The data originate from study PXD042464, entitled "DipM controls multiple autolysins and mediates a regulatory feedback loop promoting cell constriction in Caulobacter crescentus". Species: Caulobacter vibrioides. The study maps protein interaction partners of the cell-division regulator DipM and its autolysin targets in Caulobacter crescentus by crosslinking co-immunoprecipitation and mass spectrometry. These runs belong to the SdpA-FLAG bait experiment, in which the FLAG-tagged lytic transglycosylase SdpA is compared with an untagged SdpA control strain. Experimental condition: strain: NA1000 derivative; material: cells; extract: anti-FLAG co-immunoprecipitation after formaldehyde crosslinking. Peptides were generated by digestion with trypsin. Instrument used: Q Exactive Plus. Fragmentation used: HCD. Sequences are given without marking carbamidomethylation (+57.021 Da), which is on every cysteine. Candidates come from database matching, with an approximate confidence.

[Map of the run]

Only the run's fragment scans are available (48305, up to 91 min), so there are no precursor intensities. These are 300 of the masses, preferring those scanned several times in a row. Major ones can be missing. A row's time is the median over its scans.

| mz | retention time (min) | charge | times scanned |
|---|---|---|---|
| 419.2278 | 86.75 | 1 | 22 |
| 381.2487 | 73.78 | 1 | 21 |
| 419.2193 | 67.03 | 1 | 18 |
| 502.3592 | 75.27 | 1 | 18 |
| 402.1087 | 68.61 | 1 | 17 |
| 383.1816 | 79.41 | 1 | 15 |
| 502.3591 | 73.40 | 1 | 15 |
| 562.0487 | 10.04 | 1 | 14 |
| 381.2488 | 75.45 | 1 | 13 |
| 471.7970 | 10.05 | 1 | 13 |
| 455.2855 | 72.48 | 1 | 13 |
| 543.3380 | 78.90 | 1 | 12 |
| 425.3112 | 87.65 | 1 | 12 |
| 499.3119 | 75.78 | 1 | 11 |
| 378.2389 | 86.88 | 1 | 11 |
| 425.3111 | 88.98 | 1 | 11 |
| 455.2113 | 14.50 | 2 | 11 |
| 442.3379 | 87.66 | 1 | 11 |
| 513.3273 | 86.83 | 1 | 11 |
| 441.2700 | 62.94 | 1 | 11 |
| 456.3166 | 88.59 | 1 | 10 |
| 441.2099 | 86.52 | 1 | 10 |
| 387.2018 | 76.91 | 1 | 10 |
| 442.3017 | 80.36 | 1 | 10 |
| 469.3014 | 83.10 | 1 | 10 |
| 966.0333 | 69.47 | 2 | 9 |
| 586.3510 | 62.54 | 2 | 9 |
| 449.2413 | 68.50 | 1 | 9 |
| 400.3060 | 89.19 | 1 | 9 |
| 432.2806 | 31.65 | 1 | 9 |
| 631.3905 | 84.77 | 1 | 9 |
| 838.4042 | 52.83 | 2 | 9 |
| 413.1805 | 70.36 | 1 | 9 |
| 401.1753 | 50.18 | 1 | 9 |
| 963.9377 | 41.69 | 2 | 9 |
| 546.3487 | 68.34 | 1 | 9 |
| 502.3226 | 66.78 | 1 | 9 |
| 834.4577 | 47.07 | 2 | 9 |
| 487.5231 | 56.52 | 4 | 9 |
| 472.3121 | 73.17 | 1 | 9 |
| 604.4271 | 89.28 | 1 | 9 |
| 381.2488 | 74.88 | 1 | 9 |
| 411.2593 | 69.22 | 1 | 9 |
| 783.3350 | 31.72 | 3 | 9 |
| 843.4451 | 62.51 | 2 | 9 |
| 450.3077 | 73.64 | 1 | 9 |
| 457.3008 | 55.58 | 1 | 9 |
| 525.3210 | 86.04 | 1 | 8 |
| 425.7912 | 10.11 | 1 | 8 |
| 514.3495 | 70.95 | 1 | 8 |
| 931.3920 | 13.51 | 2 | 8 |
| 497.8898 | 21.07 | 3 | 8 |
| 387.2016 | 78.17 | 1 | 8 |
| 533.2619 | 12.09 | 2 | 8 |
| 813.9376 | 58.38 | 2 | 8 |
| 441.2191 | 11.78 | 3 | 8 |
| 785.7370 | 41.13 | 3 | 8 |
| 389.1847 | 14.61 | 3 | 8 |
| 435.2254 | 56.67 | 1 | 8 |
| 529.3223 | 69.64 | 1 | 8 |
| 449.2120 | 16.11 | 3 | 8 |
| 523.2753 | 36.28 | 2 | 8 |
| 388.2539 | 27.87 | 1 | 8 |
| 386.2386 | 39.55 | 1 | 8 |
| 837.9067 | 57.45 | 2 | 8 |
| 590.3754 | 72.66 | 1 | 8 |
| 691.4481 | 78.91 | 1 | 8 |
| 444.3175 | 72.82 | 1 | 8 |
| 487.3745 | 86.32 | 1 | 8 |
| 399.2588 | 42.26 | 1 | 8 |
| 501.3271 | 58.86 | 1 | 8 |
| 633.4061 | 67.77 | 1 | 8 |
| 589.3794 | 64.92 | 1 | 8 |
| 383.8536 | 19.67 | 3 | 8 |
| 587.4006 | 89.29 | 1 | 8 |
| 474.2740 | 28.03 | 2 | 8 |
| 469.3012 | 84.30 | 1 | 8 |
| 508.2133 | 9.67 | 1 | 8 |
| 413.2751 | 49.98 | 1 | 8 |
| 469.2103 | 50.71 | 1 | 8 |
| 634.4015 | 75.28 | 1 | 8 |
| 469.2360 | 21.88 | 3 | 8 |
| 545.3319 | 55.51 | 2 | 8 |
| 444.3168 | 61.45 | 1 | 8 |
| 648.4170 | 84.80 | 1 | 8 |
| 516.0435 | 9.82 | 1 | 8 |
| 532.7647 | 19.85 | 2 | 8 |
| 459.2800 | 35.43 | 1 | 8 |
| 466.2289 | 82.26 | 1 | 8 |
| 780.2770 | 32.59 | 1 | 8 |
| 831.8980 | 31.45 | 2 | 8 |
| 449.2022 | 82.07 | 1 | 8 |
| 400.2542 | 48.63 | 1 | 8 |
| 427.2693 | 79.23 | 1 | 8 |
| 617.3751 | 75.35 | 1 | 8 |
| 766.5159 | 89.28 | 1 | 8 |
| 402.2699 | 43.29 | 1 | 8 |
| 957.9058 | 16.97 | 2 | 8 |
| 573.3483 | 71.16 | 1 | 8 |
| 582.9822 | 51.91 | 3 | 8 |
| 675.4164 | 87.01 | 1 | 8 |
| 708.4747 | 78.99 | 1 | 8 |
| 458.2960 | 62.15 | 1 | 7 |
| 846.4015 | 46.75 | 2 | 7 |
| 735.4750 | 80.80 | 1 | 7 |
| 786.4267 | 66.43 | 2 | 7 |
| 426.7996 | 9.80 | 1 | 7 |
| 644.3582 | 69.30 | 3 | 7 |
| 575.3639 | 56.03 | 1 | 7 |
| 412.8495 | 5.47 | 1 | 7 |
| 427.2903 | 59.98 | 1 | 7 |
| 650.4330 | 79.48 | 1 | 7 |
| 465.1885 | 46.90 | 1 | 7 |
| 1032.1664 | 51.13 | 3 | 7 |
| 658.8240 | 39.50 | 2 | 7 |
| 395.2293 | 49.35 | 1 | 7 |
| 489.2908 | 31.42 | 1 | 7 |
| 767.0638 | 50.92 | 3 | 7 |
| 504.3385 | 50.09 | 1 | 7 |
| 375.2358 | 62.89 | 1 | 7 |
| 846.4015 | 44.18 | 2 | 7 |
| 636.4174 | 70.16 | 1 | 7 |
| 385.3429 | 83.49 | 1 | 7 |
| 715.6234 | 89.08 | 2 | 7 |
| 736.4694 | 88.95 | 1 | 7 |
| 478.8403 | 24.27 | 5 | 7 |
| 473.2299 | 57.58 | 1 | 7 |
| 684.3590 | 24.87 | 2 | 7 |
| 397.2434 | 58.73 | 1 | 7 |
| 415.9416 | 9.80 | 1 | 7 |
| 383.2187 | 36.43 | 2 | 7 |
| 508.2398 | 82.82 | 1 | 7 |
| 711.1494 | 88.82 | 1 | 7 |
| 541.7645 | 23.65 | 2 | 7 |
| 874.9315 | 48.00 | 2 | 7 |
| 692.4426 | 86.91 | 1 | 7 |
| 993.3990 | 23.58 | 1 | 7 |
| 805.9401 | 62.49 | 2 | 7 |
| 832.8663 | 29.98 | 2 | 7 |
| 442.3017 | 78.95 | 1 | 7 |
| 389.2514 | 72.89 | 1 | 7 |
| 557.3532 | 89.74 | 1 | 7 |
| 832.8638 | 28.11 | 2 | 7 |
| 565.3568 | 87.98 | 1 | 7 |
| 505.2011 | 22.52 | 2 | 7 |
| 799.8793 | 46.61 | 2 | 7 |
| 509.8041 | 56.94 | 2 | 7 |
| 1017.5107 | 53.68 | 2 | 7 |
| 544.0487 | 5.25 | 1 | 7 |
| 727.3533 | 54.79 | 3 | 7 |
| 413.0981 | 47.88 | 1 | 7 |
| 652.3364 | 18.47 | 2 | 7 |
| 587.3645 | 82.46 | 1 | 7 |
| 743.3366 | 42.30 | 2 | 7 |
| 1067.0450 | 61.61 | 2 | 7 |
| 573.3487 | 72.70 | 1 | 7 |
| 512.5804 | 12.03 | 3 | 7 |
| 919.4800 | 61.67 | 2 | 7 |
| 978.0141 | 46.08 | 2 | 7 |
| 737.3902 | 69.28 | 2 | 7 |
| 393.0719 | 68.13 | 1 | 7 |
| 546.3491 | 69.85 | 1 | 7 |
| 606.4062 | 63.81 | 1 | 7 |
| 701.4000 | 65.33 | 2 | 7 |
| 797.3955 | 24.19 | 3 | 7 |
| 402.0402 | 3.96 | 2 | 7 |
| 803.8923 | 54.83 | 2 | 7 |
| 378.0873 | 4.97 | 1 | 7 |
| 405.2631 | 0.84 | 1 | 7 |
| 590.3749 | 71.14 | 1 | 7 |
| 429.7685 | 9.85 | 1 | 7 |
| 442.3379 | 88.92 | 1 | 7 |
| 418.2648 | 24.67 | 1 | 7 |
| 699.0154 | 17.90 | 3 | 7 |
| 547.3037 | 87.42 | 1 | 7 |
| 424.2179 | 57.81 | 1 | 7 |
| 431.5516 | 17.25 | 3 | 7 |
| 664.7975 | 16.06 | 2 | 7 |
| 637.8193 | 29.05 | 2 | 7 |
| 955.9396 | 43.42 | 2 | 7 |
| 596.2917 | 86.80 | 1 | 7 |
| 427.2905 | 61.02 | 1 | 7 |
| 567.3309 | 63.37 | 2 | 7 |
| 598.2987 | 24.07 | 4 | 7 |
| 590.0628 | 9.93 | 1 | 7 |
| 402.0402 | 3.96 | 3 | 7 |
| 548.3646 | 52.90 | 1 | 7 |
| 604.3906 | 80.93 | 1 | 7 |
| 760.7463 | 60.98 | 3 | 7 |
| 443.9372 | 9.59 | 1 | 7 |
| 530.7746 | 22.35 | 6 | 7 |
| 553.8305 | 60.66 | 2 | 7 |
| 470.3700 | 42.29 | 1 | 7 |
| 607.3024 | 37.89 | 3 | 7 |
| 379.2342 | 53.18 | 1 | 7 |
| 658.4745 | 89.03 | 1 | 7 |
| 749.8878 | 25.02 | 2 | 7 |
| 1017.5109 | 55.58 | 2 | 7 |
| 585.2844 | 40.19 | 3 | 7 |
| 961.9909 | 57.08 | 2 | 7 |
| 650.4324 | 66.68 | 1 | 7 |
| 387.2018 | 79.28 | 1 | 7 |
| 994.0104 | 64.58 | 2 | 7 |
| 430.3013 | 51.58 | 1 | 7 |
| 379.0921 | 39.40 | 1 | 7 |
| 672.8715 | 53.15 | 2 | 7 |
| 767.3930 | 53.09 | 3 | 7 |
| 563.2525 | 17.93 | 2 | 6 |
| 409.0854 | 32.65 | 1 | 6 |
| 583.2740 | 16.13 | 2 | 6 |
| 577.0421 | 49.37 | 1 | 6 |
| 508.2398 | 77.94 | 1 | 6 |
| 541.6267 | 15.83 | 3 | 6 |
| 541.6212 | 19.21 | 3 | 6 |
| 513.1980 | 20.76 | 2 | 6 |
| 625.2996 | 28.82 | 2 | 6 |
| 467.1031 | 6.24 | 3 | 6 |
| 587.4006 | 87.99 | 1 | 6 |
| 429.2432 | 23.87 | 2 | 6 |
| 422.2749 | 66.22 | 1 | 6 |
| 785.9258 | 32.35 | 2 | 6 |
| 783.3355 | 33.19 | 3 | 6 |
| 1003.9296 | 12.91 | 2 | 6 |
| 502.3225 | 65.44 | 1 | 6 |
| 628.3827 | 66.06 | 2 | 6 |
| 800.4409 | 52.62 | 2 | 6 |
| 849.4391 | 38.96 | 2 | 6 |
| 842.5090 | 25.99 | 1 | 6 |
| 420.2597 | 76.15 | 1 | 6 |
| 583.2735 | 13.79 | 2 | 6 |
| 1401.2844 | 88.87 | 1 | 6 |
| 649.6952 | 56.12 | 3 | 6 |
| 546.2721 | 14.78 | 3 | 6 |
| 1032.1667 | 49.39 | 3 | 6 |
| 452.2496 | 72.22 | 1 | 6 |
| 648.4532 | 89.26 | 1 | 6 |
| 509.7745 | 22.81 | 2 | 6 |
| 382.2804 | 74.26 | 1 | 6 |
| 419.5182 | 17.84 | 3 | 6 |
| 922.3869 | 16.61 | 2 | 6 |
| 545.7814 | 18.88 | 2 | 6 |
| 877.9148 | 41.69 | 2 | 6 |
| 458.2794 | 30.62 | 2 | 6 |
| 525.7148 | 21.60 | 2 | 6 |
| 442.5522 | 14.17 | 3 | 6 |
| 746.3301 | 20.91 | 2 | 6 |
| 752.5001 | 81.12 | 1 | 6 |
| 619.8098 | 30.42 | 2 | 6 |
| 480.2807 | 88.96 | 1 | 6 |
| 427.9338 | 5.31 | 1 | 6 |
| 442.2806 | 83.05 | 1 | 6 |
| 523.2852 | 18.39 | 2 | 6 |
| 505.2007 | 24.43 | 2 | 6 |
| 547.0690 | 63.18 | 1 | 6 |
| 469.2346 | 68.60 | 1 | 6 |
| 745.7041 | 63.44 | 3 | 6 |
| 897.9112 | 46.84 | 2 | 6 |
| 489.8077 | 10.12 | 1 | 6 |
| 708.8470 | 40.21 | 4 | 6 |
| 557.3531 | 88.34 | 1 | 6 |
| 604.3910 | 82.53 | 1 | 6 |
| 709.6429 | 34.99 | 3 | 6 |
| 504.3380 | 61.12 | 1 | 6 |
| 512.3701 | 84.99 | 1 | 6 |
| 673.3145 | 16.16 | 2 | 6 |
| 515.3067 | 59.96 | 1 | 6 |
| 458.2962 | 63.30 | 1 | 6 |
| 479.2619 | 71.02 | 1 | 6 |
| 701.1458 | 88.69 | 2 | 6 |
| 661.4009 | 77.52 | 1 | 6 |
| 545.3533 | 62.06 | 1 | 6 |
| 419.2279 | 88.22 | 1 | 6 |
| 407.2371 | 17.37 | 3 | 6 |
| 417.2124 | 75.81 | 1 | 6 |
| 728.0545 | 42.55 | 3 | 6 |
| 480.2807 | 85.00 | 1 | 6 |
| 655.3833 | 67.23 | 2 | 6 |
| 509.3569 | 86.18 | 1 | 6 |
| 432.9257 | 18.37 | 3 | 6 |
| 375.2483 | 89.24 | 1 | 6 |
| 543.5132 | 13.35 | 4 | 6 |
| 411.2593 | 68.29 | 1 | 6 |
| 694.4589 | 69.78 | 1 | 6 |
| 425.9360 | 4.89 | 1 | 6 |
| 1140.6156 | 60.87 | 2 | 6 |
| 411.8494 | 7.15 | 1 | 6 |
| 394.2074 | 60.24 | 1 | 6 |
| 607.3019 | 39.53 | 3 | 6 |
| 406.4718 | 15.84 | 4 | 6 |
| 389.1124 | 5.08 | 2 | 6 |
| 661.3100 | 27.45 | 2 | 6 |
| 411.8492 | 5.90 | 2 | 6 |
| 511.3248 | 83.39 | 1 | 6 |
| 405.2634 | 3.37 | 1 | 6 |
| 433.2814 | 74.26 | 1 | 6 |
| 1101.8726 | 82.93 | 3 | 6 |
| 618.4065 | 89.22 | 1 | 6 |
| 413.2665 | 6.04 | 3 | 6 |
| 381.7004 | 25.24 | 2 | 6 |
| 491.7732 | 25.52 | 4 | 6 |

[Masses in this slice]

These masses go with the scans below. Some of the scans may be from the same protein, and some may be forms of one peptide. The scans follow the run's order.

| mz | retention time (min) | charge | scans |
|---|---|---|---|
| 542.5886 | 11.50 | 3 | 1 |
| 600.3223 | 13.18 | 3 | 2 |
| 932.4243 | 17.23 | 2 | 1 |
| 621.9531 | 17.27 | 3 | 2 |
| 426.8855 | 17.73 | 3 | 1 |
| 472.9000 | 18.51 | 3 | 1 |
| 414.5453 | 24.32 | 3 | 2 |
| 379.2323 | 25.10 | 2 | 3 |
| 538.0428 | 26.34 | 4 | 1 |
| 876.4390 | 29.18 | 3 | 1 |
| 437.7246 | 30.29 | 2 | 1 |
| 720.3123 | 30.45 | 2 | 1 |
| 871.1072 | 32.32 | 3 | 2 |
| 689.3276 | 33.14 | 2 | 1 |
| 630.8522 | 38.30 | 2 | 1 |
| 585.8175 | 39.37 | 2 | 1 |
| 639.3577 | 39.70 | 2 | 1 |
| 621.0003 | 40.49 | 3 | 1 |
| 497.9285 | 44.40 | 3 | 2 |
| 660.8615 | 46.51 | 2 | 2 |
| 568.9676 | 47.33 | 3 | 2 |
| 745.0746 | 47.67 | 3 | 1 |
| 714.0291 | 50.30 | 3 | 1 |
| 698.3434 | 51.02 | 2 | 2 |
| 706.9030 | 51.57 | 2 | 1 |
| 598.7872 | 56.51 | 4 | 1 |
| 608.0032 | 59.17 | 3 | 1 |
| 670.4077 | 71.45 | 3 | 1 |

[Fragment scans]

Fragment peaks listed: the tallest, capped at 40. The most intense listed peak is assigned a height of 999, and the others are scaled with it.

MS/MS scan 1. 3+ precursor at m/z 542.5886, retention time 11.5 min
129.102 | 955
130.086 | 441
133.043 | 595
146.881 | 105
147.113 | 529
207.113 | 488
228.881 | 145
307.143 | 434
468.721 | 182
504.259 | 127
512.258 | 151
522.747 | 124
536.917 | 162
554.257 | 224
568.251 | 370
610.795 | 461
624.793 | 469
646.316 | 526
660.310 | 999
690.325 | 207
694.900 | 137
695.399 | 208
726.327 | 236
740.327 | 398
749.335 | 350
Sequences that fit: {"RYPSGEERCIACK": "99%"}
Source protein: NADH-quinone oxidoreductase subunit I (nuoI, Q9A6Y4)
Fragment ions:
129.102 | 955 "y1-H2O"
130.086 | 441 "y1-NH3"
133.043 | 595 "imm(C(cam))"
146.881 | 105 "none"
147.113 | 529 "y1"
207.113 | 488 "none"
228.881 | 145 "none"
307.143 | 434 "y2"
468.721 | 182 "y7 2+"
504.259 | 127 "b4"
512.258 | 151 "none"
522.747 | 124 "none"
536.917 | 162 "parent-NH3 3+"
554.257 | 224 "none"
568.251 | 370 "b9 2+"
610.795 | 461 "none"
624.793 | 469 "b10 2+"
646.316 | 526 "none"
660.310 | 999 "b11 2+"
690.325 | 207 "b6"
694.900 | 137 "none"
695.399 | 208 "none"
726.327 | 236 "y12-H2O 2+"
740.327 | 398 "b12 2+"
749.335 | 350 "none"

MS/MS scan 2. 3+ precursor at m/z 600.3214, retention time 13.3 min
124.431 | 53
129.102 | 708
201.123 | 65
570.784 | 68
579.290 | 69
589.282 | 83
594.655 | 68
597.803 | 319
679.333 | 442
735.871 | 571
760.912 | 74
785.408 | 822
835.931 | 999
Sequences that fit: {"KTVIYPNERNPQSPR": "90%"}
Source protein: NADH-quinone oxidoreductase subunit I (nuoI, Q9A6Y4)
Fragment ions:
124.431 | 53 "none"
129.102 | 708 "none"
201.123 | 65 "int. TV"
570.784 | 68 "none"
579.290 | 69 "none"
589.282 | 83 "y10-NH3 2+"
594.655 | 68 "none"
597.803 | 319 "y10 2+"
679.333 | 442 "y11 2+"
735.871 | 571 "y12 2+"
760.912 | 74 "none"
785.408 | 822 "y13 2+"
835.931 | 999 "y14 2+"

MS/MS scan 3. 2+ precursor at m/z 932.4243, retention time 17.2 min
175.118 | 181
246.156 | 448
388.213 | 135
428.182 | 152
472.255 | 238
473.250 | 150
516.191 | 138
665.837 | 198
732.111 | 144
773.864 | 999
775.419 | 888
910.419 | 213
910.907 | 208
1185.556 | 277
Sequences that fit: {"TTDSEQPNTDFRPEAR": "90%"}
Source protein: Histidine--tRNA ligase (hisS, Q9A2P3)
Fragment ions:
175.118 | 181 "y1"
246.156 | 448 "y2"
388.213 | 135 "none"
428.182 | 152 "none"
472.255 | 238 "y4"
473.250 | 150 "none"
516.191 | 138 "b5-H2O"
665.837 | 198 "y11 2+"
732.111 | 144 "none"
773.864 | 999 "y13 2+"
775.419 | 888 "y6"
910.419 | 213 "none"
910.907 | 208 "none"
1185.556 | 277 "y10-NH3"

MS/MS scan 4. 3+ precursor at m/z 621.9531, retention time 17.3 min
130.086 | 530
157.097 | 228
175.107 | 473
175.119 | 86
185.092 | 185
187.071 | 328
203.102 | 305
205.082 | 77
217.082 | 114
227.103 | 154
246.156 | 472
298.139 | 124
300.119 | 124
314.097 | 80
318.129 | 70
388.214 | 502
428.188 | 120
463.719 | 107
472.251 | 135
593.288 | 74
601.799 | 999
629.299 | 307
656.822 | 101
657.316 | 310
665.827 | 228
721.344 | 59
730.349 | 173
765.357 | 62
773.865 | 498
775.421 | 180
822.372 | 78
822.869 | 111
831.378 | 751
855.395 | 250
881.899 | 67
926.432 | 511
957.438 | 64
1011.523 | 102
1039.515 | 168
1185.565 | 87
The same neutral mass as scan 3, at another charge and at about the same time. The peaks in common include that scan's y1, y2, y4, y6, y11 2+ and y13 2+.
Sequences that fit: {"TTDSEQPNTDFRPEAR": "99%"}
Source protein: Histidine--tRNA ligase (hisS, Q9A2P3)
Fragment ions:
130.086 | 530 "none"
157.097 | 228 "none"
175.107 | 473 "a2"
175.119 | 86 "y1"
185.092 | 185 "b2-H2O"
187.071 | 328 "none"
203.102 | 305 "b2"
205.082 | 77 "none"
217.082 | 114 "int. TD"
227.103 | 154 "int. PE"
246.156 | 472 "y2"
298.139 | 124 "int. PEA"
300.119 | 124 "b3-H2O"
314.097 | 80 "none"
318.129 | 70 "b3"
388.214 | 502 "y6 2+"
428.188 | 120 "none"
463.719 | 107 "none"
472.251 | 135 "y4"
593.288 | 74 "y10-NH3 2+"
601.799 | 999 "y10 2+"
629.299 | 307 "none"
656.822 | 101 "y11-H2O 2+"
657.316 | 310 "y11-NH3 2+"
665.827 | 228 "y11 2+"
721.344 | 59 "y12-H2O 2+"
730.349 | 173 "y12 2+"
765.357 | 62 "y13-NH3 2+"
773.865 | 498 "y13 2+"
775.421 | 180 "y6"
822.372 | 78 "y14-H2O 2+"
822.869 | 111 "y14-NH3 2+"
831.378 | 751 "y14 2+"
855.395 | 250 "none"
881.899 | 67 "y15 2+"
926.432 | 511 "none"
957.438 | 64 "none"
1011.523 | 102 "none"
1039.515 | 168 "none"
1185.565 | 87 "y10-NH3"
Apparently also in the isolation window: RADGASAPEAIEG (2+), giving y2 205.082, b7 629.299, b9 855.395, b10 926.432, b11 1039.515

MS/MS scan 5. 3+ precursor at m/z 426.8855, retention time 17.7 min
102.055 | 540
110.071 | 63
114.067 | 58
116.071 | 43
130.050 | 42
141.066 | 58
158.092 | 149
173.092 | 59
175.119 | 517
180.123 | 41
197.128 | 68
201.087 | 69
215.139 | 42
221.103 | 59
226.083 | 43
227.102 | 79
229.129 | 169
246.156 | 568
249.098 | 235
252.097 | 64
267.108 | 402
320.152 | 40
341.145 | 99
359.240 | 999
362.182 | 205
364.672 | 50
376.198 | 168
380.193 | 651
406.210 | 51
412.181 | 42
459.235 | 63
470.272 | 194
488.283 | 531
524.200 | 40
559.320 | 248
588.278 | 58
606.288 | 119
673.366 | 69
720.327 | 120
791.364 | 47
Sequences that fit: {"EHLPENAEIAR": "99%"}
Source protein: Uncharacterized protein (CCNA_01929, A0A0H3C938)
Fragment ions:
102.055 | 540 "a1"
110.071 | 63 "imm(H)"
114.067 | 58 "none"
116.071 | 43 "none"
130.050 | 42 "none"
141.066 | 58 "none"
158.092 | 149 "y1-NH3"
173.092 | 59 "int. AE-CO"
175.119 | 517 "y1"
180.123 | 41 "y3 2+"
197.128 | 68 "none"
201.087 | 69 "int. AE"
215.139 | 42 "none"
221.103 | 59 "none"
226.083 | 43 "none"
227.102 | 79 "int. PE"
229.129 | 169 "y2-NH3"
246.156 | 568 "y2"
249.098 | 235 "b2-H2O"
252.097 | 64 "none"
267.108 | 402 "b2"
320.152 | 40 "none"
341.145 | 99 "int. PEN"
359.240 | 999 "y3"
362.182 | 205 "b3-H2O"
364.672 | 50 "none"
376.198 | 168 "none"
380.193 | 651 "b3"
406.210 | 51 "none"
412.181 | 42 "int. PENA"
459.235 | 63 "b4-H2O"
470.272 | 194 "y4-H2O"
488.283 | 531 "y4"
524.200 | 40 "none"
559.320 | 248 "y5"
588.278 | 58 "b5-H2O"
606.288 | 119 "b5"
673.366 | 69 "y6"
720.327 | 120 "b6"
791.364 | 47 "b7"

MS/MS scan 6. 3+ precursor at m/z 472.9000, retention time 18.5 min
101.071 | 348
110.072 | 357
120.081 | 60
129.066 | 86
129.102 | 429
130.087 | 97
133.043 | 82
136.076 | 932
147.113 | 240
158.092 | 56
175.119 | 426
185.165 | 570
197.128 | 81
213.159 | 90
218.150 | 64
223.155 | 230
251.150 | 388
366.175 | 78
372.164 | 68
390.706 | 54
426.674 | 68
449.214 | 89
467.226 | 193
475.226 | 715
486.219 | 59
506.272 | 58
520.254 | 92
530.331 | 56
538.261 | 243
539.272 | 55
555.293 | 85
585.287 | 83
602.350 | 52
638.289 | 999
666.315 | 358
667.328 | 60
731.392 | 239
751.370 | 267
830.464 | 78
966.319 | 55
Sequences that fit: {"HIDTAQIYGNER": "99%"}
Source protein: 2,5-diketo-D-gluconic acid reductase (CCNA_03541, A0A0H3CDD0)
Fragment ions:
101.071 | 348 "imm(Q)"
110.072 | 357 "imm(H)"
120.081 | 60 "none"
129.066 | 86 "none"
129.102 | 429 "none"
130.087 | 97 "none"
133.043 | 82 "none"
136.076 | 932 "imm(Y)"
147.113 | 240 "none"
158.092 | 56 "y1-NH3"
175.119 | 426 "y1"
185.165 | 570 "none"
197.128 | 81 "none"
213.159 | 90 "none"
218.150 | 64 "none"
223.155 | 230 "a2"
251.150 | 388 "b2"
366.175 | 78 "b3"
372.164 | 68 "none"
390.706 | 54 "none"
426.674 | 68 "none"
449.214 | 89 "b4-H2O"
467.226 | 193 "b4"
475.226 | 715 "y4"
486.219 | 59 "none"
506.272 | 58 "none"
520.254 | 92 "b5-H2O"
530.331 | 56 "none"
538.261 | 243 "b5"
539.272 | 55 "none"
555.293 | 85 "none"
585.287 | 83 "none"
602.350 | 52 "none"
638.289 | 999 "y5"
666.315 | 358 "b6"
667.328 | 60 "none"
731.392 | 239 "none"
751.370 | 267 "y6"
830.464 | 78 "none"
966.319 | 55 "none"

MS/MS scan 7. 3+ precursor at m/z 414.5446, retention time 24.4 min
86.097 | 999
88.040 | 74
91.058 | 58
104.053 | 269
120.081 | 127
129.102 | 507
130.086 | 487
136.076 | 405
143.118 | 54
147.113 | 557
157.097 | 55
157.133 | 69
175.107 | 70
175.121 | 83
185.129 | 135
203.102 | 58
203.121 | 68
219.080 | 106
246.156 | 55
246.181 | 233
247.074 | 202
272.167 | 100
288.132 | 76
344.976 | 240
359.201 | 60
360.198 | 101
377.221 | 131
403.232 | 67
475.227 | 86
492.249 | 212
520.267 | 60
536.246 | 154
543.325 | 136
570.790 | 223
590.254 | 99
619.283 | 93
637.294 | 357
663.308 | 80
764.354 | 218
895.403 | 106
Sequences that fit: {"TTRYDIDMVK": "99%"}
Source protein: NADH-quinone oxidoreductase subunit I (nuoI, Q9A6Y4)
Fragment ions:
86.097 | 999 "imm(L/I)"
88.040 | 74 "imm(D)"
91.058 | 58 "none"
104.053 | 269 "imm(M)"
120.081 | 127 "none"
129.102 | 507 "y1-H2O"
130.086 | 487 "y1-NH3"
136.076 | 405 "imm(Y)"
143.118 | 54 "none"
147.113 | 557 "y1"
157.097 | 55 "none"
157.133 | 69 "none"
175.107 | 70 "a2"
175.121 | 83 "none"
185.129 | 135 "none"
203.102 | 58 "b2"
203.121 | 68 "none"
219.080 | 106 "int. DM-CO"
246.156 | 55 "none"
246.181 | 233 "y2"
247.074 | 202 "int. DM"
272.167 | 100 "none"
288.132 | 76 "none"
344.976 | 240 "none"
359.201 | 60 "b3"
360.198 | 101 "y3-NH3"
377.221 | 131 "y3"
403.232 | 67 "none"
475.227 | 86 "y4-NH3"
492.249 | 212 "y4"
520.267 | 60 "y8 2+"
536.246 | 154 "int. TRYD"
543.325 | 136 "none"
570.790 | 223 "y9 2+"
590.254 | 99 "none"
619.283 | 93 "b5-H2O"
637.294 | 357 "b5"
663.308 | 80 "none"
764.354 | 218 "none"
895.403 | 106 "none"

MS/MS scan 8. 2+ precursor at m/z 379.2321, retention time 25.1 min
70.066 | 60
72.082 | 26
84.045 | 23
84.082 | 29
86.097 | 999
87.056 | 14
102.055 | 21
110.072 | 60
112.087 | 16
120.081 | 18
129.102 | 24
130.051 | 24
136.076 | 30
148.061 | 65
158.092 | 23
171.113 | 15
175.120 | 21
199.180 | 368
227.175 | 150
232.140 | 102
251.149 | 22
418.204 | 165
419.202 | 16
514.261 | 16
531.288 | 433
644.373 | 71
Sequences that fit: {"LLLGEGR": "99%"}
Source protein: Histidine--tRNA ligase (hisS, Q9A2P3)
Fragment ions:
70.066 | 60 "none"
72.082 | 26 "none"
84.045 | 23 "imm(E-H2O)"
84.082 | 29 "none"
86.097 | 999 "imm(L/I)"
87.056 | 14 "none"
102.055 | 21 "imm(E)"
110.072 | 60 "none"
112.087 | 16 "imm(R-NH3)"
120.081 | 18 "none"
129.102 | 24 "none"
130.051 | 24 "none"
136.076 | 30 "none"
148.061 | 65 "none"
158.092 | 23 "y1-NH3"
171.113 | 15 "int. LG"
175.120 | 21 "y1"
199.180 | 368 "a2"
227.175 | 150 "b2"
232.140 | 102 "y2"
251.149 | 22 "none"
418.204 | 165 "y4"
419.202 | 16 "none"
514.261 | 16 "y5-NH3"
531.288 | 433 "y5"
644.373 | 71 "y6"

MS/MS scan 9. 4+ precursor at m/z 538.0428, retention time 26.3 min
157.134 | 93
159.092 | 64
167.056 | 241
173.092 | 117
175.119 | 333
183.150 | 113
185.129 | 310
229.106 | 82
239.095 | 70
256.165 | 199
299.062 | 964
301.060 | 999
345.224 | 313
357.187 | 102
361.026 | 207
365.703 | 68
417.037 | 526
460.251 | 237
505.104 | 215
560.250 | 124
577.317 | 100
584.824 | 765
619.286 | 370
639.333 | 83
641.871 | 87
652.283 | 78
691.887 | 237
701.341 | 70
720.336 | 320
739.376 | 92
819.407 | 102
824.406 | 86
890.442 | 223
Sequences that fit: {"AERPGQQTIPRDQLVDAVR": "90%"}
Source protein: Histidine--tRNA ligase (hisS, Q9A2P3)
Fragment ions:
157.134 | 93 "none"
159.092 | 64 "none"
167.056 | 241 "none"
173.092 | 117 "a2"
175.119 | 333 "y1"
183.150 | 113 "none"
185.129 | 310 "none"
229.106 | 82 "none"
239.095 | 70 "none"
256.165 | 199 "none"
299.062 | 964 "none"
301.060 | 999 "none"
345.224 | 313 "y3"
357.187 | 102 "b3"
361.026 | 207 "none"
365.703 | 68 "none"
417.037 | 526 "none"
460.251 | 237 "y4"
505.104 | 215 "none"
560.250 | 124 "none"
577.317 | 100 "none"
584.824 | 765 "y10 2+"
619.286 | 370 "none"
639.333 | 83 "none"
641.871 | 87 "none"
652.283 | 78 "none"
691.887 | 237 "y12 2+"
701.341 | 70 "none"
720.336 | 320 "none"
739.376 | 92 "b13 2+"
819.407 | 102 "none"
824.406 | 86 "none"
890.442 | 223 "none"
Apparently also in the isolation window: LAAVTPDMTR (2+), giving b2 185.129, b3 256.165, y5 619.286, y6 720.336, y7 819.407, y8 890.442

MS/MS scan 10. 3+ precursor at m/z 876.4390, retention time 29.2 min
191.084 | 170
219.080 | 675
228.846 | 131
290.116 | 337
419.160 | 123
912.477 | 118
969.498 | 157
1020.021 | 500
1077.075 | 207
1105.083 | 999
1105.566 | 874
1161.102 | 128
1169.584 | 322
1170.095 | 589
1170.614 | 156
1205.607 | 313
Sequences that fit: {"M[Oxidation]AAEGLTDNAAWKAERPGQQTIPR": "60%"}
Source protein: Histidine--tRNA ligase (hisS, Q9A2P3), if the peptide is right
Fragment ions:
191.084 | 170 "a2"
219.080 | 675 "b2"
228.846 | 131 "none"
290.116 | 337 "b3"
419.160 | 123 "b4"
912.477 | 118 "none"
969.498 | 157 "y17 2+"
1020.021 | 500 "y18 2+"
1077.075 | 207 "none"
1105.083 | 999 "y20 2+"
1105.566 | 874 "none"
1161.102 | 128 "none"
1169.584 | 322 "y21 2+"
1170.095 | 589 "y21 2+ 13C"
1170.614 | 156 "none"
1205.607 | 313 "none"

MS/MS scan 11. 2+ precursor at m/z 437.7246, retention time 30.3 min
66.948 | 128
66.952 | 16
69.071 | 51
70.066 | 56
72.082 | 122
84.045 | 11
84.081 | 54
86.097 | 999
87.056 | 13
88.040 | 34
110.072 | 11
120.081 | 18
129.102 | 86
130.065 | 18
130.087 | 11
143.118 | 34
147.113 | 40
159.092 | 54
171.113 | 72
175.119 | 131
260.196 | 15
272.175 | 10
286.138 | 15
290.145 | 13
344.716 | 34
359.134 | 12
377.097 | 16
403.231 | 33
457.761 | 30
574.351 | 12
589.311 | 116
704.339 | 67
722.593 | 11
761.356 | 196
Sequences that fit: {"IGDWIDR": "99%"}
Source protein: 2,5-diketo-D-gluconic acid reductase (CCNA_03541, A0A0H3CDD0)
Fragment ions:
66.948 | 128 "none"
66.952 | 16 "none"
69.071 | 51 "none"
70.066 | 56 "none"
72.082 | 122 "none"
84.045 | 11 "none"
84.081 | 54 "none"
86.097 | 999 "imm(L/I)"
87.056 | 13 "none"
88.040 | 34 "imm(D)"
110.072 | 11 "none"
120.081 | 18 "none"
129.102 | 86 "none"
130.065 | 18 "none"
130.087 | 11 "none"
143.118 | 34 "a2"
147.113 | 40 "none"
159.092 | 54 "imm(W)"
171.113 | 72 "b2"
175.119 | 131 "y1"
260.196 | 15 "none"
272.175 | 10 "none"
286.138 | 15 "b3"
290.145 | 13 "y2"
344.716 | 34 "none"
359.134 | 12 "int. GDW"
377.097 | 16 "none"
403.231 | 33 "y3"
457.761 | 30 "none"
574.351 | 12 "none"
589.311 | 116 "y4"
704.339 | 67 "y5"
722.593 | 11 "none"
761.356 | 196 "y6"

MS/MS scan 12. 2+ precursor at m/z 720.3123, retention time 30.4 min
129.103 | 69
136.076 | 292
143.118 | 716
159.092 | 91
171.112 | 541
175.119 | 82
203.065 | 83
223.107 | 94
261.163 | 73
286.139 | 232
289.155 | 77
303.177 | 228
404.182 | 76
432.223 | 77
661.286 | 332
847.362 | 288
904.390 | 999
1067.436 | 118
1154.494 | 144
Sequences that fit: {"GLDSYGWNDEGAR": "99%"}
Source protein: Glycerophosphoryl diester phosphodiesterase (CCNA_02240, A0A0H3C9X0)
Fragment ions:
129.103 | 69 "none"
136.076 | 292 "imm(Y)"
143.118 | 716 "a2"
159.092 | 91 "imm(W)"
171.112 | 541 "b2"
175.119 | 82 "y1"
203.065 | 83 "int. DS"
223.107 | 94 "none"
261.163 | 73 "none"
286.139 | 232 "b3"
289.155 | 77 "none"
303.177 | 228 "y3"
404.182 | 76 "none"
432.223 | 77 "y4"
661.286 | 332 "y6"
847.362 | 288 "y7"
904.390 | 999 "y8"
1067.436 | 118 "y9"
1154.494 | 144 "y10"

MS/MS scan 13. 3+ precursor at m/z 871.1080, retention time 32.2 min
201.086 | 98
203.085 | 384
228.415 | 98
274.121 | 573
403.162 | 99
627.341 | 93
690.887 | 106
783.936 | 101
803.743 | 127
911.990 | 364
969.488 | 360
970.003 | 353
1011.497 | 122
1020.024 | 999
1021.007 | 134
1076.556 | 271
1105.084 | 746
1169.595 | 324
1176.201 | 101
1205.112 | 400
Sequences that fit: {"MAAEGLTDNAAWKAERPGQQTIPR": "90%"}
Source protein: Histidine--tRNA ligase (hisS, Q9A2P3)
Fragment ions:
201.086 | 98 "int. AE"
203.085 | 384 "b2"
228.415 | 98 "none"
274.121 | 573 "b3"
403.162 | 99 "b4"
627.341 | 93 "none"
690.887 | 106 "y12 2+"
783.936 | 101 "y13 2+"
803.743 | 127 "y22 3+"
911.990 | 364 "y16 2+"
969.488 | 360 "y17 2+"
970.003 | 353 "none"
1011.497 | 122 "y18-NH3 2+"
1020.024 | 999 "y18 2+"
1021.007 | 134 "none"
1076.556 | 271 "y19 2+"
1105.084 | 746 "y20 2+"
1169.595 | 324 "y21 2+"
1176.201 | 101 "none"
1205.112 | 400 "y22 2+"

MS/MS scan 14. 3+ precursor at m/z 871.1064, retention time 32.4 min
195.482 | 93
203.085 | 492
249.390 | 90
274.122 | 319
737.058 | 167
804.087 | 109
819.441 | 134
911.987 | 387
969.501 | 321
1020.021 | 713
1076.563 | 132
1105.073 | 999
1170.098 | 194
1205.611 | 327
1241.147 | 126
Same precursor as scan 13 and at about the same time. Recurring here: that scan's b2, b3, y16 2+, y17 2+, y18 2+, y19 2+ and y20 2+.
Sequences that fit: {"MAAEGLTDNAAWKAERPGQQTIPR": "90%"}
Source protein: Histidine--tRNA ligase (hisS, Q9A2P3)
Fragment ions:
195.482 | 93 "none"
203.085 | 492 "b2"
249.390 | 90 "none"
274.122 | 319 "b3"
737.058 | 167 "none"
804.087 | 109 "none"
819.441 | 134 "y14 2+"
911.987 | 387 "y16 2+"
969.501 | 321 "y17 2+"
1020.021 | 713 "y18 2+"
1076.563 | 132 "y19 2+"
1105.073 | 999 "y20 2+"
1170.098 | 194 "none"
1205.611 | 327 "none"
1241.147 | 126 "none"

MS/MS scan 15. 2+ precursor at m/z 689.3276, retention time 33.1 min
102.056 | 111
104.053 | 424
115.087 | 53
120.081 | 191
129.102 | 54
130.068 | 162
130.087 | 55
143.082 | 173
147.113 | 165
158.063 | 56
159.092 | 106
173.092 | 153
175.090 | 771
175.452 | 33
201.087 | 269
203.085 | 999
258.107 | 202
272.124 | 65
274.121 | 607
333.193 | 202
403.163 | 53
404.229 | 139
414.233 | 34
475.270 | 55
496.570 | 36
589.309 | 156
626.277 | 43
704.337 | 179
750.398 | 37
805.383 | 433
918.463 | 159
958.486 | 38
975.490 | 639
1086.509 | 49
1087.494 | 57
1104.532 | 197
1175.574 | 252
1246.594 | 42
Against scan 13, the neutral mass is about 1233.66 Da lighter. Recurring here: that scan's b2, b3 and b4.
Sequences that fit: {"MAAEGLTDNAAWK": "99%"}
Source protein: Histidine--tRNA ligase (hisS, Q9A2P3)
Fragment ions:
102.056 | 111 "imm(E)"
104.053 | 424 "imm(M)"
115.087 | 53 "int. AA-CO"
120.081 | 191 "none"
129.102 | 54 "y1-H2O"
130.068 | 162 "none"
130.087 | 55 "y1-NH3"
143.082 | 173 "int. AA"
147.113 | 165 "y1"
158.063 | 56 "none"
159.092 | 106 "imm(W)"
173.092 | 153 "int. AE-CO"
175.090 | 771 "a2"
175.452 | 33 "none"
201.087 | 269 "int. AE"
203.085 | 999 "b2"
258.107 | 202 "int. AEG"
272.124 | 65 "int. AAE"
274.121 | 607 "b3"
333.193 | 202 "y2"
403.163 | 53 "b4"
404.229 | 139 "y3"
414.233 | 34 "none"
475.270 | 55 "y4"
496.570 | 36 "none"
589.309 | 156 "y5"
626.277 | 43 "none"
704.337 | 179 "y6"
750.398 | 37 "none"
805.383 | 433 "y7"
918.463 | 159 "y8"
958.486 | 38 "none"
975.490 | 639 "y9"
1086.509 | 49 "none"
1087.494 | 57 "none"
1104.532 | 197 "y10"
1175.574 | 252 "y11"
1246.594 | 42 "none"

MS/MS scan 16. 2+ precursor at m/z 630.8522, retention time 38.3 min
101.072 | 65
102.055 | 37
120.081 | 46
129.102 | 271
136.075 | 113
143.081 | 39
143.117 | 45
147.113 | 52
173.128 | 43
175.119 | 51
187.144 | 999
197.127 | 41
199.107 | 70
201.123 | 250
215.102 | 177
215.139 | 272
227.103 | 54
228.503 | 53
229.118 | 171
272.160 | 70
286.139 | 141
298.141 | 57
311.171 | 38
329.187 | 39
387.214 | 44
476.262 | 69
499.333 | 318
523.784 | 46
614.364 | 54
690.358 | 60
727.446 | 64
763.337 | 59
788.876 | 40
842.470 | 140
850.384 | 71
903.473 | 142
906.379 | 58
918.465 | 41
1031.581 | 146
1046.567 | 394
Sequences that fit: {"TIGFDIDPVRK": "99%"}
Source protein: 3-isopropylmalate dehydratase small subunit (leuD, B8GY65)
Fragment ions:
101.072 | 65 "none"
102.055 | 37 "none"
120.081 | 46 "imm(F)"
129.102 | 271 "y1-H2O"
136.075 | 113 "none"
143.081 | 39 "none"
143.117 | 45 "none"
147.113 | 52 "y1"
173.128 | 43 "none"
175.119 | 51 "none"
187.144 | 999 "a2"
197.127 | 41 "b2-H2O"
199.107 | 70 "none"
201.123 | 250 "int. DI-CO"
215.102 | 177 "none"
215.139 | 272 "b2"
227.103 | 54 "none"
228.503 | 53 "none"
229.118 | 171 "int. DI"
272.160 | 70 "b3"
286.139 | 141 "none"
298.141 | 57 "none"
311.171 | 38 "none"
329.187 | 39 "none"
387.214 | 44 "none"
476.262 | 69 "none"
499.333 | 318 "y4"
523.784 | 46 "y9 2+"
614.364 | 54 "y5"
690.358 | 60 "none"
727.446 | 64 "y6"
763.337 | 59 "none"
788.876 | 40 "none"
842.470 | 140 "y7"
850.384 | 71 "none"
903.473 | 142 "none"
906.379 | 58 "none"
918.465 | 41 "none"
1031.581 | 146 "none"
1046.567 | 394 "y9"
Apparently also in the isolation window: VDAANVVDFGPR (2+), giving y1 175.119, b2 215.102, b3 286.139, y4 476.262, y6 690.358, y8 903.473

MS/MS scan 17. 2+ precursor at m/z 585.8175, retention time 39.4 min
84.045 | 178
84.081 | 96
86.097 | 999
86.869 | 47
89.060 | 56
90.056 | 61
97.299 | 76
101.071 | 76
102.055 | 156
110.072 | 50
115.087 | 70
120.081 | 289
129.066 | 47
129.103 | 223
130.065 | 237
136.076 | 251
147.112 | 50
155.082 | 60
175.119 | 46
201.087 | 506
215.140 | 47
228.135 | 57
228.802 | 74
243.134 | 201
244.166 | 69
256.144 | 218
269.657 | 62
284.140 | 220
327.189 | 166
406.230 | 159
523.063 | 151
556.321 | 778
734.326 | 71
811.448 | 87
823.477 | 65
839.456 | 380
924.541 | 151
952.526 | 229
Sequences that fit: {"RAISQPWLEA": "99%"}
Source protein: 3-isopropylmalate dehydratase small subunit (leuD, B8GY65)
Fragment ions:
84.045 | 178 "imm(E-H2O)"
84.081 | 96 "none"
86.097 | 999 "imm(L/I)"
86.869 | 47 "none"
89.060 | 56 "none"
90.056 | 61 "y1"
97.299 | 76 "none"
101.071 | 76 "imm(Q)"
102.055 | 156 "imm(E)"
110.072 | 50 "none"
115.087 | 70 "none"
120.081 | 289 "none"
129.066 | 47 "none"
129.103 | 223 "none"
130.065 | 237 "none"
136.076 | 251 "none"
147.112 | 50 "none"
155.082 | 60 "none"
175.119 | 46 "none"
201.087 | 506 "y2-H2O"
215.140 | 47 "int. LE-CO"
228.135 | 57 "none"
228.802 | 74 "none"
243.134 | 201 "int. LE"
244.166 | 69 "none"
256.144 | 218 "int. PW-CO"
269.657 | 62 "b5-H2O 2+"
284.140 | 220 "int. PW"
327.189 | 166 "b6 2+"
406.230 | 159 "none"
523.063 | 151 "none"
556.321 | 778 "b5"
734.326 | 71 "none"
811.448 | 87 "none"
823.477 | 65 "none"
839.456 | 380 "b7"
924.541 | 151 "a8"
952.526 | 229 "b8"

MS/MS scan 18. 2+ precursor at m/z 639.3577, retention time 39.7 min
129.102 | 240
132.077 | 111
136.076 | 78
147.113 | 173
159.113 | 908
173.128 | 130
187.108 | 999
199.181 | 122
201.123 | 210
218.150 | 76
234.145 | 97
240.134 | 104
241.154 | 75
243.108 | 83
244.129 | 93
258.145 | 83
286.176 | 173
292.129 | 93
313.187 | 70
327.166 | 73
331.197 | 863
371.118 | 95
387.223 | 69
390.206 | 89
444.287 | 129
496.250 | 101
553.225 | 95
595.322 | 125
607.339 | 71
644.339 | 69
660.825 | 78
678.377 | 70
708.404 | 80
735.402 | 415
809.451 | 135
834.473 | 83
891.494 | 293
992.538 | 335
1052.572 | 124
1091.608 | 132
Sequences that fit: {"SVVTGVGAYLPSK": "99%"}
Source protein: Beta-ketoacyl-[acyl-carrier-protein] synthase III (fabH, Q9A8I4)
Fragment ions:
129.102 | 240 "y1-H2O"
132.077 | 111 "none"
136.076 | 78 "imm(Y)"
147.113 | 173 "y1"
159.113 | 908 "a2"
173.128 | 130 "int. VT-CO"
187.108 | 999 "b2"
199.181 | 122 "none"
201.123 | 210 "int. VT"
218.150 | 76 "none"
234.145 | 97 "y2"
240.134 | 104 "int. VTG-H2O"
241.154 | 75 "none"
243.108 | 83 "none"
244.129 | 93 "none"
258.145 | 83 "int. VTG"
286.176 | 173 "b3"
292.129 | 93 "int. GAY"
313.187 | 70 "y3-H2O"
327.166 | 73 "none"
331.197 | 863 "y3"
371.118 | 95 "none"
387.223 | 69 "b4"
390.206 | 89 "none"
444.287 | 129 "none"
496.250 | 101 "none"
553.225 | 95 "none"
595.322 | 125 "none"
607.339 | 71 "y5"
644.339 | 69 "none"
660.825 | 78 "none"
678.377 | 70 "y6"
708.404 | 80 "none"
735.402 | 415 "y7"
809.451 | 135 "none"
834.473 | 83 "y8"
891.494 | 293 "y9"
992.538 | 335 "y10"
1052.572 | 124 "none"
1091.608 | 132 "y11"

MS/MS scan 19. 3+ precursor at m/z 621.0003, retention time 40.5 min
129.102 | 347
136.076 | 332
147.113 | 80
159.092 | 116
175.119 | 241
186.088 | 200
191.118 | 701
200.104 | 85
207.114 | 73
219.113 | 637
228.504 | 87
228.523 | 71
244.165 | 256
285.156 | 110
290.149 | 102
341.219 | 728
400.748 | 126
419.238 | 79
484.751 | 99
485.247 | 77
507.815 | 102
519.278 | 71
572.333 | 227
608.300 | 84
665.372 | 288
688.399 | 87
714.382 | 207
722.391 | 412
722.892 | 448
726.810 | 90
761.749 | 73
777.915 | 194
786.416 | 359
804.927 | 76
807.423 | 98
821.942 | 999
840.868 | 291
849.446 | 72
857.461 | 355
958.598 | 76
Sequences that fit: {"FAAQNWETLPKPFRR": "99%"}
Source protein: Histidine--tRNA ligase (hisS, Q9A2P3)
Fragment ions:
129.102 | 347 "none"
136.076 | 332 "none"
147.113 | 80 "none"
159.092 | 116 "imm(W)"
175.119 | 241 "y1"
186.088 | 200 "none"
191.118 | 701 "a2"
200.104 | 85 "int. AQ"
207.114 | 73 "none"
219.113 | 637 "b2"
228.504 | 87 "none"
228.523 | 71 "none"
244.165 | 256 "none"
285.156 | 110 "none"
290.149 | 102 "b3"
341.219 | 728 "none"
400.748 | 126 "y6 2+"
419.238 | 79 "none"
484.751 | 99 "none"
485.247 | 77 "none"
507.815 | 102 "y8 2+"
519.278 | 71 "none"
572.333 | 227 "y9 2+"
608.300 | 84 "none"
665.372 | 288 "y10 2+"
688.399 | 87 "none"
714.382 | 207 "none"
722.391 | 412 "y11 2+"
722.892 | 448 "y11 2+ 13C"
726.810 | 90 "none"
761.749 | 73 "none"
777.915 | 194 "y12-NH3 2+"
786.416 | 359 "y12 2+"
804.927 | 76 "none"
807.423 | 98 "none"
821.942 | 999 "y13 2+"
840.868 | 291 "none"
849.446 | 72 "none"
857.461 | 355 "y14 2+"
958.598 | 76 "none"

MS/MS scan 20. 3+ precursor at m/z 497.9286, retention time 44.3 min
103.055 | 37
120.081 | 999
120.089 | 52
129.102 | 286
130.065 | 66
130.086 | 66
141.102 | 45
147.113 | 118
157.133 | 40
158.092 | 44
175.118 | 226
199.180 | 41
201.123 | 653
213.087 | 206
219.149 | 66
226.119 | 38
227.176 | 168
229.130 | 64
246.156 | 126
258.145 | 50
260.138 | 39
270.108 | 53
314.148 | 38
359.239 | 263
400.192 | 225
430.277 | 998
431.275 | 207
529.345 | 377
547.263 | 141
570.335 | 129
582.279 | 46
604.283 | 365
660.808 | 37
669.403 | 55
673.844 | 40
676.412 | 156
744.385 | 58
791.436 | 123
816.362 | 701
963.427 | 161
Sequences that fit: {"RQDFGPDFVALAR": "99%"}
Source protein: Uncharacterized protein (CCNA_01929, A0A0H3C938)
Fragment ions:
103.055 | 37 "none"
120.081 | 999 "imm(F)"
120.089 | 52 "none"
129.102 | 286 "none"
130.065 | 66 "none"
130.086 | 66 "none"
141.102 | 45 "none"
147.113 | 118 "none"
157.133 | 40 "none"
158.092 | 44 "y1-NH3"
175.118 | 226 "y1"
199.180 | 41 "none"
201.123 | 653 "none"
213.087 | 206 "int. PD"
219.149 | 66 "none"
226.119 | 38 "none"
227.176 | 168 "none"
229.130 | 64 "y2-NH3"
246.156 | 126 "y2"
258.145 | 50 "none"
260.138 | 39 "none"
270.108 | 53 "int. GPD"
314.148 | 38 "none"
359.239 | 263 "y3"
400.192 | 225 "b3"
430.277 | 998 "y4"
431.275 | 207 "none"
529.345 | 377 "y5"
547.263 | 141 "b4"
570.335 | 129 "none"
582.279 | 46 "none"
604.283 | 365 "b5"
660.808 | 37 "none"
669.403 | 55 "none"
673.844 | 40 "none"
676.412 | 156 "y6"
744.385 | 58 "none"
791.436 | 123 "y7"
816.362 | 701 "b7"
963.427 | 161 "b8"

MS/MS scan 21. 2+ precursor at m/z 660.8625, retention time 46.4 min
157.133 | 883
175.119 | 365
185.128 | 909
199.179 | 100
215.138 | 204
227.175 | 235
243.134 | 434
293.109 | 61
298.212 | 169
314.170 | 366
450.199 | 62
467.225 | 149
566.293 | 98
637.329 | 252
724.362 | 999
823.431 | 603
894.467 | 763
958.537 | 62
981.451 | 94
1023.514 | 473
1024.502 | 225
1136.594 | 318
Sequences that fit: {"AILEAVSAVYER": "99%"}
Source protein: Histidine--tRNA ligase (hisS, Q9A2P3)
Fragment ions:
157.133 | 883 "a2"
175.119 | 365 "y1"
185.128 | 909 "b2"
199.179 | 100 "int. IL-CO"
215.138 | 204 "int. LE-CO"
227.175 | 235 "int. IL"
243.134 | 434 "int. LE"
293.109 | 61 "none"
298.212 | 169 "b3"
314.170 | 366 "int. LEA"
450.199 | 62 "y3-NH3"
467.225 | 149 "y3"
566.293 | 98 "y4"
637.329 | 252 "y5"
724.362 | 999 "y6"
823.431 | 603 "y7"
894.467 | 763 "y8"
958.537 | 62 "none"
981.451 | 94 "none"
1023.514 | 473 "y9"
1024.502 | 225 "none"
1136.594 | 318 "y10"

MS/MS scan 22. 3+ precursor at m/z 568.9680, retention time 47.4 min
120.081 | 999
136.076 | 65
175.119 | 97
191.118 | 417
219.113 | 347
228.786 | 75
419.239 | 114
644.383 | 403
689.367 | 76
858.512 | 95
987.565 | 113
Sequences that fit: {"FAAQNWETLPKPFR": "90%"}
Source protein: Histidine--tRNA ligase (hisS, Q9A2P3)
Fragment ions:
120.081 | 999 "imm(F)"
136.076 | 65 "none"
175.119 | 97 "y1"
191.118 | 417 "a2"
219.113 | 347 "b2"
228.786 | 75 "none"
419.239 | 114 "y3"
644.383 | 403 "y5"
689.367 | 76 "none"
858.512 | 95 "y7"
987.565 | 113 "y8"

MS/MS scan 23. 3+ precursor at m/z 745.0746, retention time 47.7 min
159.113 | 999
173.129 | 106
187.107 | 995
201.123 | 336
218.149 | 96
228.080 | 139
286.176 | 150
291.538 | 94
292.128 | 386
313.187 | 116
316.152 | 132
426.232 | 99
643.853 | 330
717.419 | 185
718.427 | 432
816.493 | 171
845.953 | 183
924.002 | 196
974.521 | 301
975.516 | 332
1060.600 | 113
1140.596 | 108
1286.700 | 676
Against scan 18, the neutral mass is about 955.50 Da heavier. Shared peaks include scan 18's b2 and b3. Shifted by that mass: that scan's y3 to 1286.700 (y12 here).
Sequences that fit: {"SVVTGVGAYLPSKVVTNDDLAK": "90%"}
Source protein: Beta-ketoacyl-[acyl-carrier-protein] synthase III (fabH, Q9A8I4)
Fragment ions:
159.113 | 999 "a2"
173.129 | 106 "none"
187.107 | 995 "b2"
201.123 | 336 "y2-NH3"
218.149 | 96 "y2"
228.080 | 139 "none"
286.176 | 150 "b3"
291.538 | 94 "none"
292.128 | 386 "int. GAY"
313.187 | 116 "int. PSK"
316.152 | 132 "none"
426.232 | 99 "b5-H2O"
643.853 | 330 "y12 2+"
717.419 | 185 "none"
718.427 | 432 "none"
816.493 | 171 "none"
845.953 | 183 "y16 2+"
924.002 | 196 "y18 2+"
974.521 | 301 "y9"
975.516 | 332 "y9 13C"
1060.600 | 113 "none"
1140.596 | 108 "none"
1286.700 | 676 "y12"

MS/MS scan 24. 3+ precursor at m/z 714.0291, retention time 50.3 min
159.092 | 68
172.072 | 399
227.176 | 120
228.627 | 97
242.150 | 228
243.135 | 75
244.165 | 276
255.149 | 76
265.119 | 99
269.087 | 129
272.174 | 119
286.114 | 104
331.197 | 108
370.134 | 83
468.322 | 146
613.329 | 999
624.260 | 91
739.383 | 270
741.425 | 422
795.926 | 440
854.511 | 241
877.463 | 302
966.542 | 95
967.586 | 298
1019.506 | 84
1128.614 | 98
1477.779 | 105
Sequences that fit: no confident match

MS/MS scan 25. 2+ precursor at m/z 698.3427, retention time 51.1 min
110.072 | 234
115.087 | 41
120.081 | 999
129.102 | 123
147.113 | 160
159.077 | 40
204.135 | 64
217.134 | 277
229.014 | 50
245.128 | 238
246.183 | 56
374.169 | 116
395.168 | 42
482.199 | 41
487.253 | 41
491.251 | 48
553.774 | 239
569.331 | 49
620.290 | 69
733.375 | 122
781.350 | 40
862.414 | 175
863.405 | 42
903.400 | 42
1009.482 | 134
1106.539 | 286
Sequences that fit: {"AAFPFEIEATDGK": "99%"}
Source protein: Queuine tRNA-ribosyltransferase (tgt, Q9A7Y1)
Fragment ions:
110.072 | 234 "none"
115.087 | 41 "a2"
120.081 | 999 "imm(F)"
129.102 | 123 "y1-H2O"
147.113 | 160 "y1"
159.077 | 40 "none"
204.135 | 64 "y2"
217.134 | 277 "int. FP-CO"
229.014 | 50 "none"
245.128 | 238 "int. FP"
246.183 | 56 "none"
374.169 | 116 "int. PFE"
395.168 | 42 "none"
482.199 | 41 "none"
487.253 | 41 "int. PFEI"
491.251 | 48 "y5"
553.774 | 239 "y10 2+"
569.331 | 49 "none"
620.290 | 69 "y6"
733.375 | 122 "y7"
781.350 | 40 "none"
862.414 | 175 "y8"
863.405 | 42 "none"
903.400 | 42 "none"
1009.482 | 134 "y9"
1106.539 | 286 "y10"

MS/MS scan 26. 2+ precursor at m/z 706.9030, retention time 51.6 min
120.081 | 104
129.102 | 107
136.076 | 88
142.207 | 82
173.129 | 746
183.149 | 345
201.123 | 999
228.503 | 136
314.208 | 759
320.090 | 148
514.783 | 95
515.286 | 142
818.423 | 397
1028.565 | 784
Sequences that fit: {"SILAPISAGELVDK": "90%"}
Source protein: Uncharacterized protein (CCNA_01929, A0A0H3C938)
Fragment ions:
120.081 | 104 "none"
129.102 | 107 "y1-H2O"
136.076 | 88 "none"
142.207 | 82 "none"
173.129 | 746 "a2"
183.149 | 345 "none"
201.123 | 999 "b2"
228.503 | 136 "none"
314.208 | 759 "b3"
320.090 | 148 "none"
514.783 | 95 "y10 2+"
515.286 | 142 "none"
818.423 | 397 "y8"
1028.565 | 784 "y10"

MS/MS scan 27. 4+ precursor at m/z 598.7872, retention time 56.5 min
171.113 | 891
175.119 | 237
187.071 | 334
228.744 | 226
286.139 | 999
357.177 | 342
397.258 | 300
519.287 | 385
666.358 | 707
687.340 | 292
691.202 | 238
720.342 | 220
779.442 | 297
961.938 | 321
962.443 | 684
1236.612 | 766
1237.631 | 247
Sequences that fit: {"GLDAIGETMMHGGDIDLFESKR": "90%"}
Source protein: 3-isopropylmalate dehydratase small subunit (leuD, B8GY65)
Fragment ions:
171.113 | 891 "b2"
175.119 | 237 "y1"
187.071 | 334 "int. DA"
228.744 | 226 "none"
286.139 | 999 "b3"
357.177 | 342 "b4"
397.258 | 300 "none"
519.287 | 385 "y4"
666.358 | 707 "y5"
687.340 | 292 "y12 2+"
691.202 | 238 "none"
720.342 | 220 "none"
779.442 | 297 "y6"
961.938 | 321 "y17 2+"
962.443 | 684 "y17 2+ 13C"
1236.612 | 766 "y11"
1237.631 | 247 "none"

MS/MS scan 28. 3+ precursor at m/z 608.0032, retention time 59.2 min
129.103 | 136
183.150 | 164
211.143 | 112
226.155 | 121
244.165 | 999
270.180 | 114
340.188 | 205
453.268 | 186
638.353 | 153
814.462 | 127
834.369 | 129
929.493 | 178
Sequences that fit: {"AAPLELANIDTDQIIPK": "60%"}
Source protein: 3-isopropylmalate dehydratase small subunit (leuD, B8GY65), if the peptide is right
Fragment ions:
129.103 | 136 "y1-H2O"
183.150 | 164 "int. PL-CO"
211.143 | 112 "int. PL"
226.155 | 121 "y2-H2O"
244.165 | 999 "y2"
270.180 | 114 "none"
340.188 | 205 "int. PLE"
453.268 | 186 "int. PLEL"
638.353 | 153 "int. PLELAN"
814.462 | 127 "y7"
834.369 | 129 "none"
929.493 | 178 "y8"

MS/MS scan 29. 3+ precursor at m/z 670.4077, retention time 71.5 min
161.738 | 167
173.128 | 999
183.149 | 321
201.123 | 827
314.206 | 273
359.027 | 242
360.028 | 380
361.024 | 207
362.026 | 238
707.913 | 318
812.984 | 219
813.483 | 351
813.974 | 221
Compared with scan 26, the neutral mass is about 596.41 Da heavier. Shared peaks include that scan's b2 and b3. Shifted by that mass, divided by the ion's charge: scan 26's y10 2+ to 812.984 (y15 2+ here).
Sequences that fit: {"SILAPISAGELVDKITILR": "60%"}
Source protein: Uncharacterized protein (CCNA_01929, A0A0H3C938), if the peptide is right
Fragment ions:
161.738 | 167 "none"
173.128 | 999 "a2"
183.149 | 321 "none"
201.123 | 827 "b2"
314.206 | 273 "b3"
359.027 | 242 "none"
360.028 | 380 "none"
361.024 | 207 "none"
362.026 | 238 "none"
707.913 | 318 "y13 2+"
812.984 | 219 "y15 2+"
813.483 | 351 "y15 2+ 13C"
813.974 | 221 "none"

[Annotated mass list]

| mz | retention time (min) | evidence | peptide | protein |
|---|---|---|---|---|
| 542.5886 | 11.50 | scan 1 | RYPSGEERCIACK | nuoI |
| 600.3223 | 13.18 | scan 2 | KTVIYPNERNPQSPR | nuoI |
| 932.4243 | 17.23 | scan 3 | TTDSEQPNTDFRPEAR | hisS |
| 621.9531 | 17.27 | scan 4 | TTDSEQPNTDFRPEAR | hisS |
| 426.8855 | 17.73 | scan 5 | EHLPENAEIAR | Uncharacterized protein (A0A0H3C938) |
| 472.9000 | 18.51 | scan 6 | HIDTAQIYGNER | 2,5-diketo-D-gluconic acid reductase (A0A0H3CDD0) |
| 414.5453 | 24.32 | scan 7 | TTRYDIDMVK | nuoI |
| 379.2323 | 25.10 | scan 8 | LLLGEGR | hisS |
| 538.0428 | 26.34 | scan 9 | AERPGQQTIPRDQLVDAVR | hisS |
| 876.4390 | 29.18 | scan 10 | M[Oxidation]AAEGLTDNAAWKAERPGQQTIPR (uncertain) | hisS, if the peptide is right |
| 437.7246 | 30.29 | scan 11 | IGDWIDR | 2,5-diketo-D-gluconic acid reductase (A0A0H3CDD0) |
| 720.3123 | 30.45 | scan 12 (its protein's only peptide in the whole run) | GLDSYGWNDEGAR | Glycerophosphoryl diester phosphodiesterase (A0A0H3C9X0) (rests on one peptide) |
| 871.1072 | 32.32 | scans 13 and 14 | MAAEGLTDNAAWKAERPGQQTIPR | hisS |
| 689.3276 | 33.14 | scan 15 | MAAEGLTDNAAWK | hisS |
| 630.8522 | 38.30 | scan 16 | TIGFDIDPVRK | leuD |
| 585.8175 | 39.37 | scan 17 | RAISQPWLEA | leuD |
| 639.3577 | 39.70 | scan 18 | SVVTGVGAYLPSK | fabH |
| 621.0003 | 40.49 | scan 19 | FAAQNWETLPKPFRR | hisS |
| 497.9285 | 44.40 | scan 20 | RQDFGPDFVALAR | Uncharacterized protein (A0A0H3C938) |
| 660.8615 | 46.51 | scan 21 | AILEAVSAVYER | hisS |
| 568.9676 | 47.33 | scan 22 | FAAQNWETLPKPFR | hisS |
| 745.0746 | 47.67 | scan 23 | SVVTGVGAYLPSKVVTNDDLAK | fabH |
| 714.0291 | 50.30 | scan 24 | unknown | - |
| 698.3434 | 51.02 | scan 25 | AAFPFEIEATDGK | tgt |
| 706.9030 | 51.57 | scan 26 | SILAPISAGELVDK | Uncharacterized protein (A0A0H3C938) |
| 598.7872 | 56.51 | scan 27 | GLDAIGETMMHGGDIDLFESKR | leuD |
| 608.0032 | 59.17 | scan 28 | AAPLELANIDTDQIIPK (uncertain) | leuD, if the peptide is right |
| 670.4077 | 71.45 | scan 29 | SILAPISAGELVDKITILR (uncertain) | Uncharacterized protein (A0A0H3C938), if the peptide is right |

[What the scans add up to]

- Scans 1, 2 and 7: 3 peptides of NADH-quinone oxidoreductase subunit I (nuoI, Q9A6Y4). These scans cover residues 33-47, 56-68 and 93-102 of its 163 residues.
- Scans 3, 4, 8, 9, 13, 14, 15, 19, 21 and 22: 8 peptides of Histidine--tRNA ligase (hisS, Q9A2P3). These scans cover residues 2-17, 35-46, 101-115, 217-223 and 459-490 of its 495 residues. Scan 10 may belong here too.
- Scans 5, 20 and 26: 3 peptides of Uncharacterized protein (CCNA_01929, A0A0H3C938). These scans cover residues 2-15, 48-58 and 83-95 of its 134 residues. Scan 29 may belong here too.
- Scans 6 and 11: 2 peptides of 2,5-diketo-D-gluconic acid reductase (CCNA_03541, A0A0H3CDD0). These scans cover residues 44-55 and 266-272 of its 279 residues.
- Scans 16, 17 and 27: 3 peptides of 3-isopropylmalate dehydratase small subunit (leuD, B8GY65). These scans cover residues 156-166 and 172-202 of its 202 residues. Scan 28 may belong here too.
- Scans 18 and 23: 2 peptides of Beta-ketoacyl-[acyl-carrier-protein] synthase III (fabH, Q9A8I4). These scans cover residues 3-24 of its 322 residues.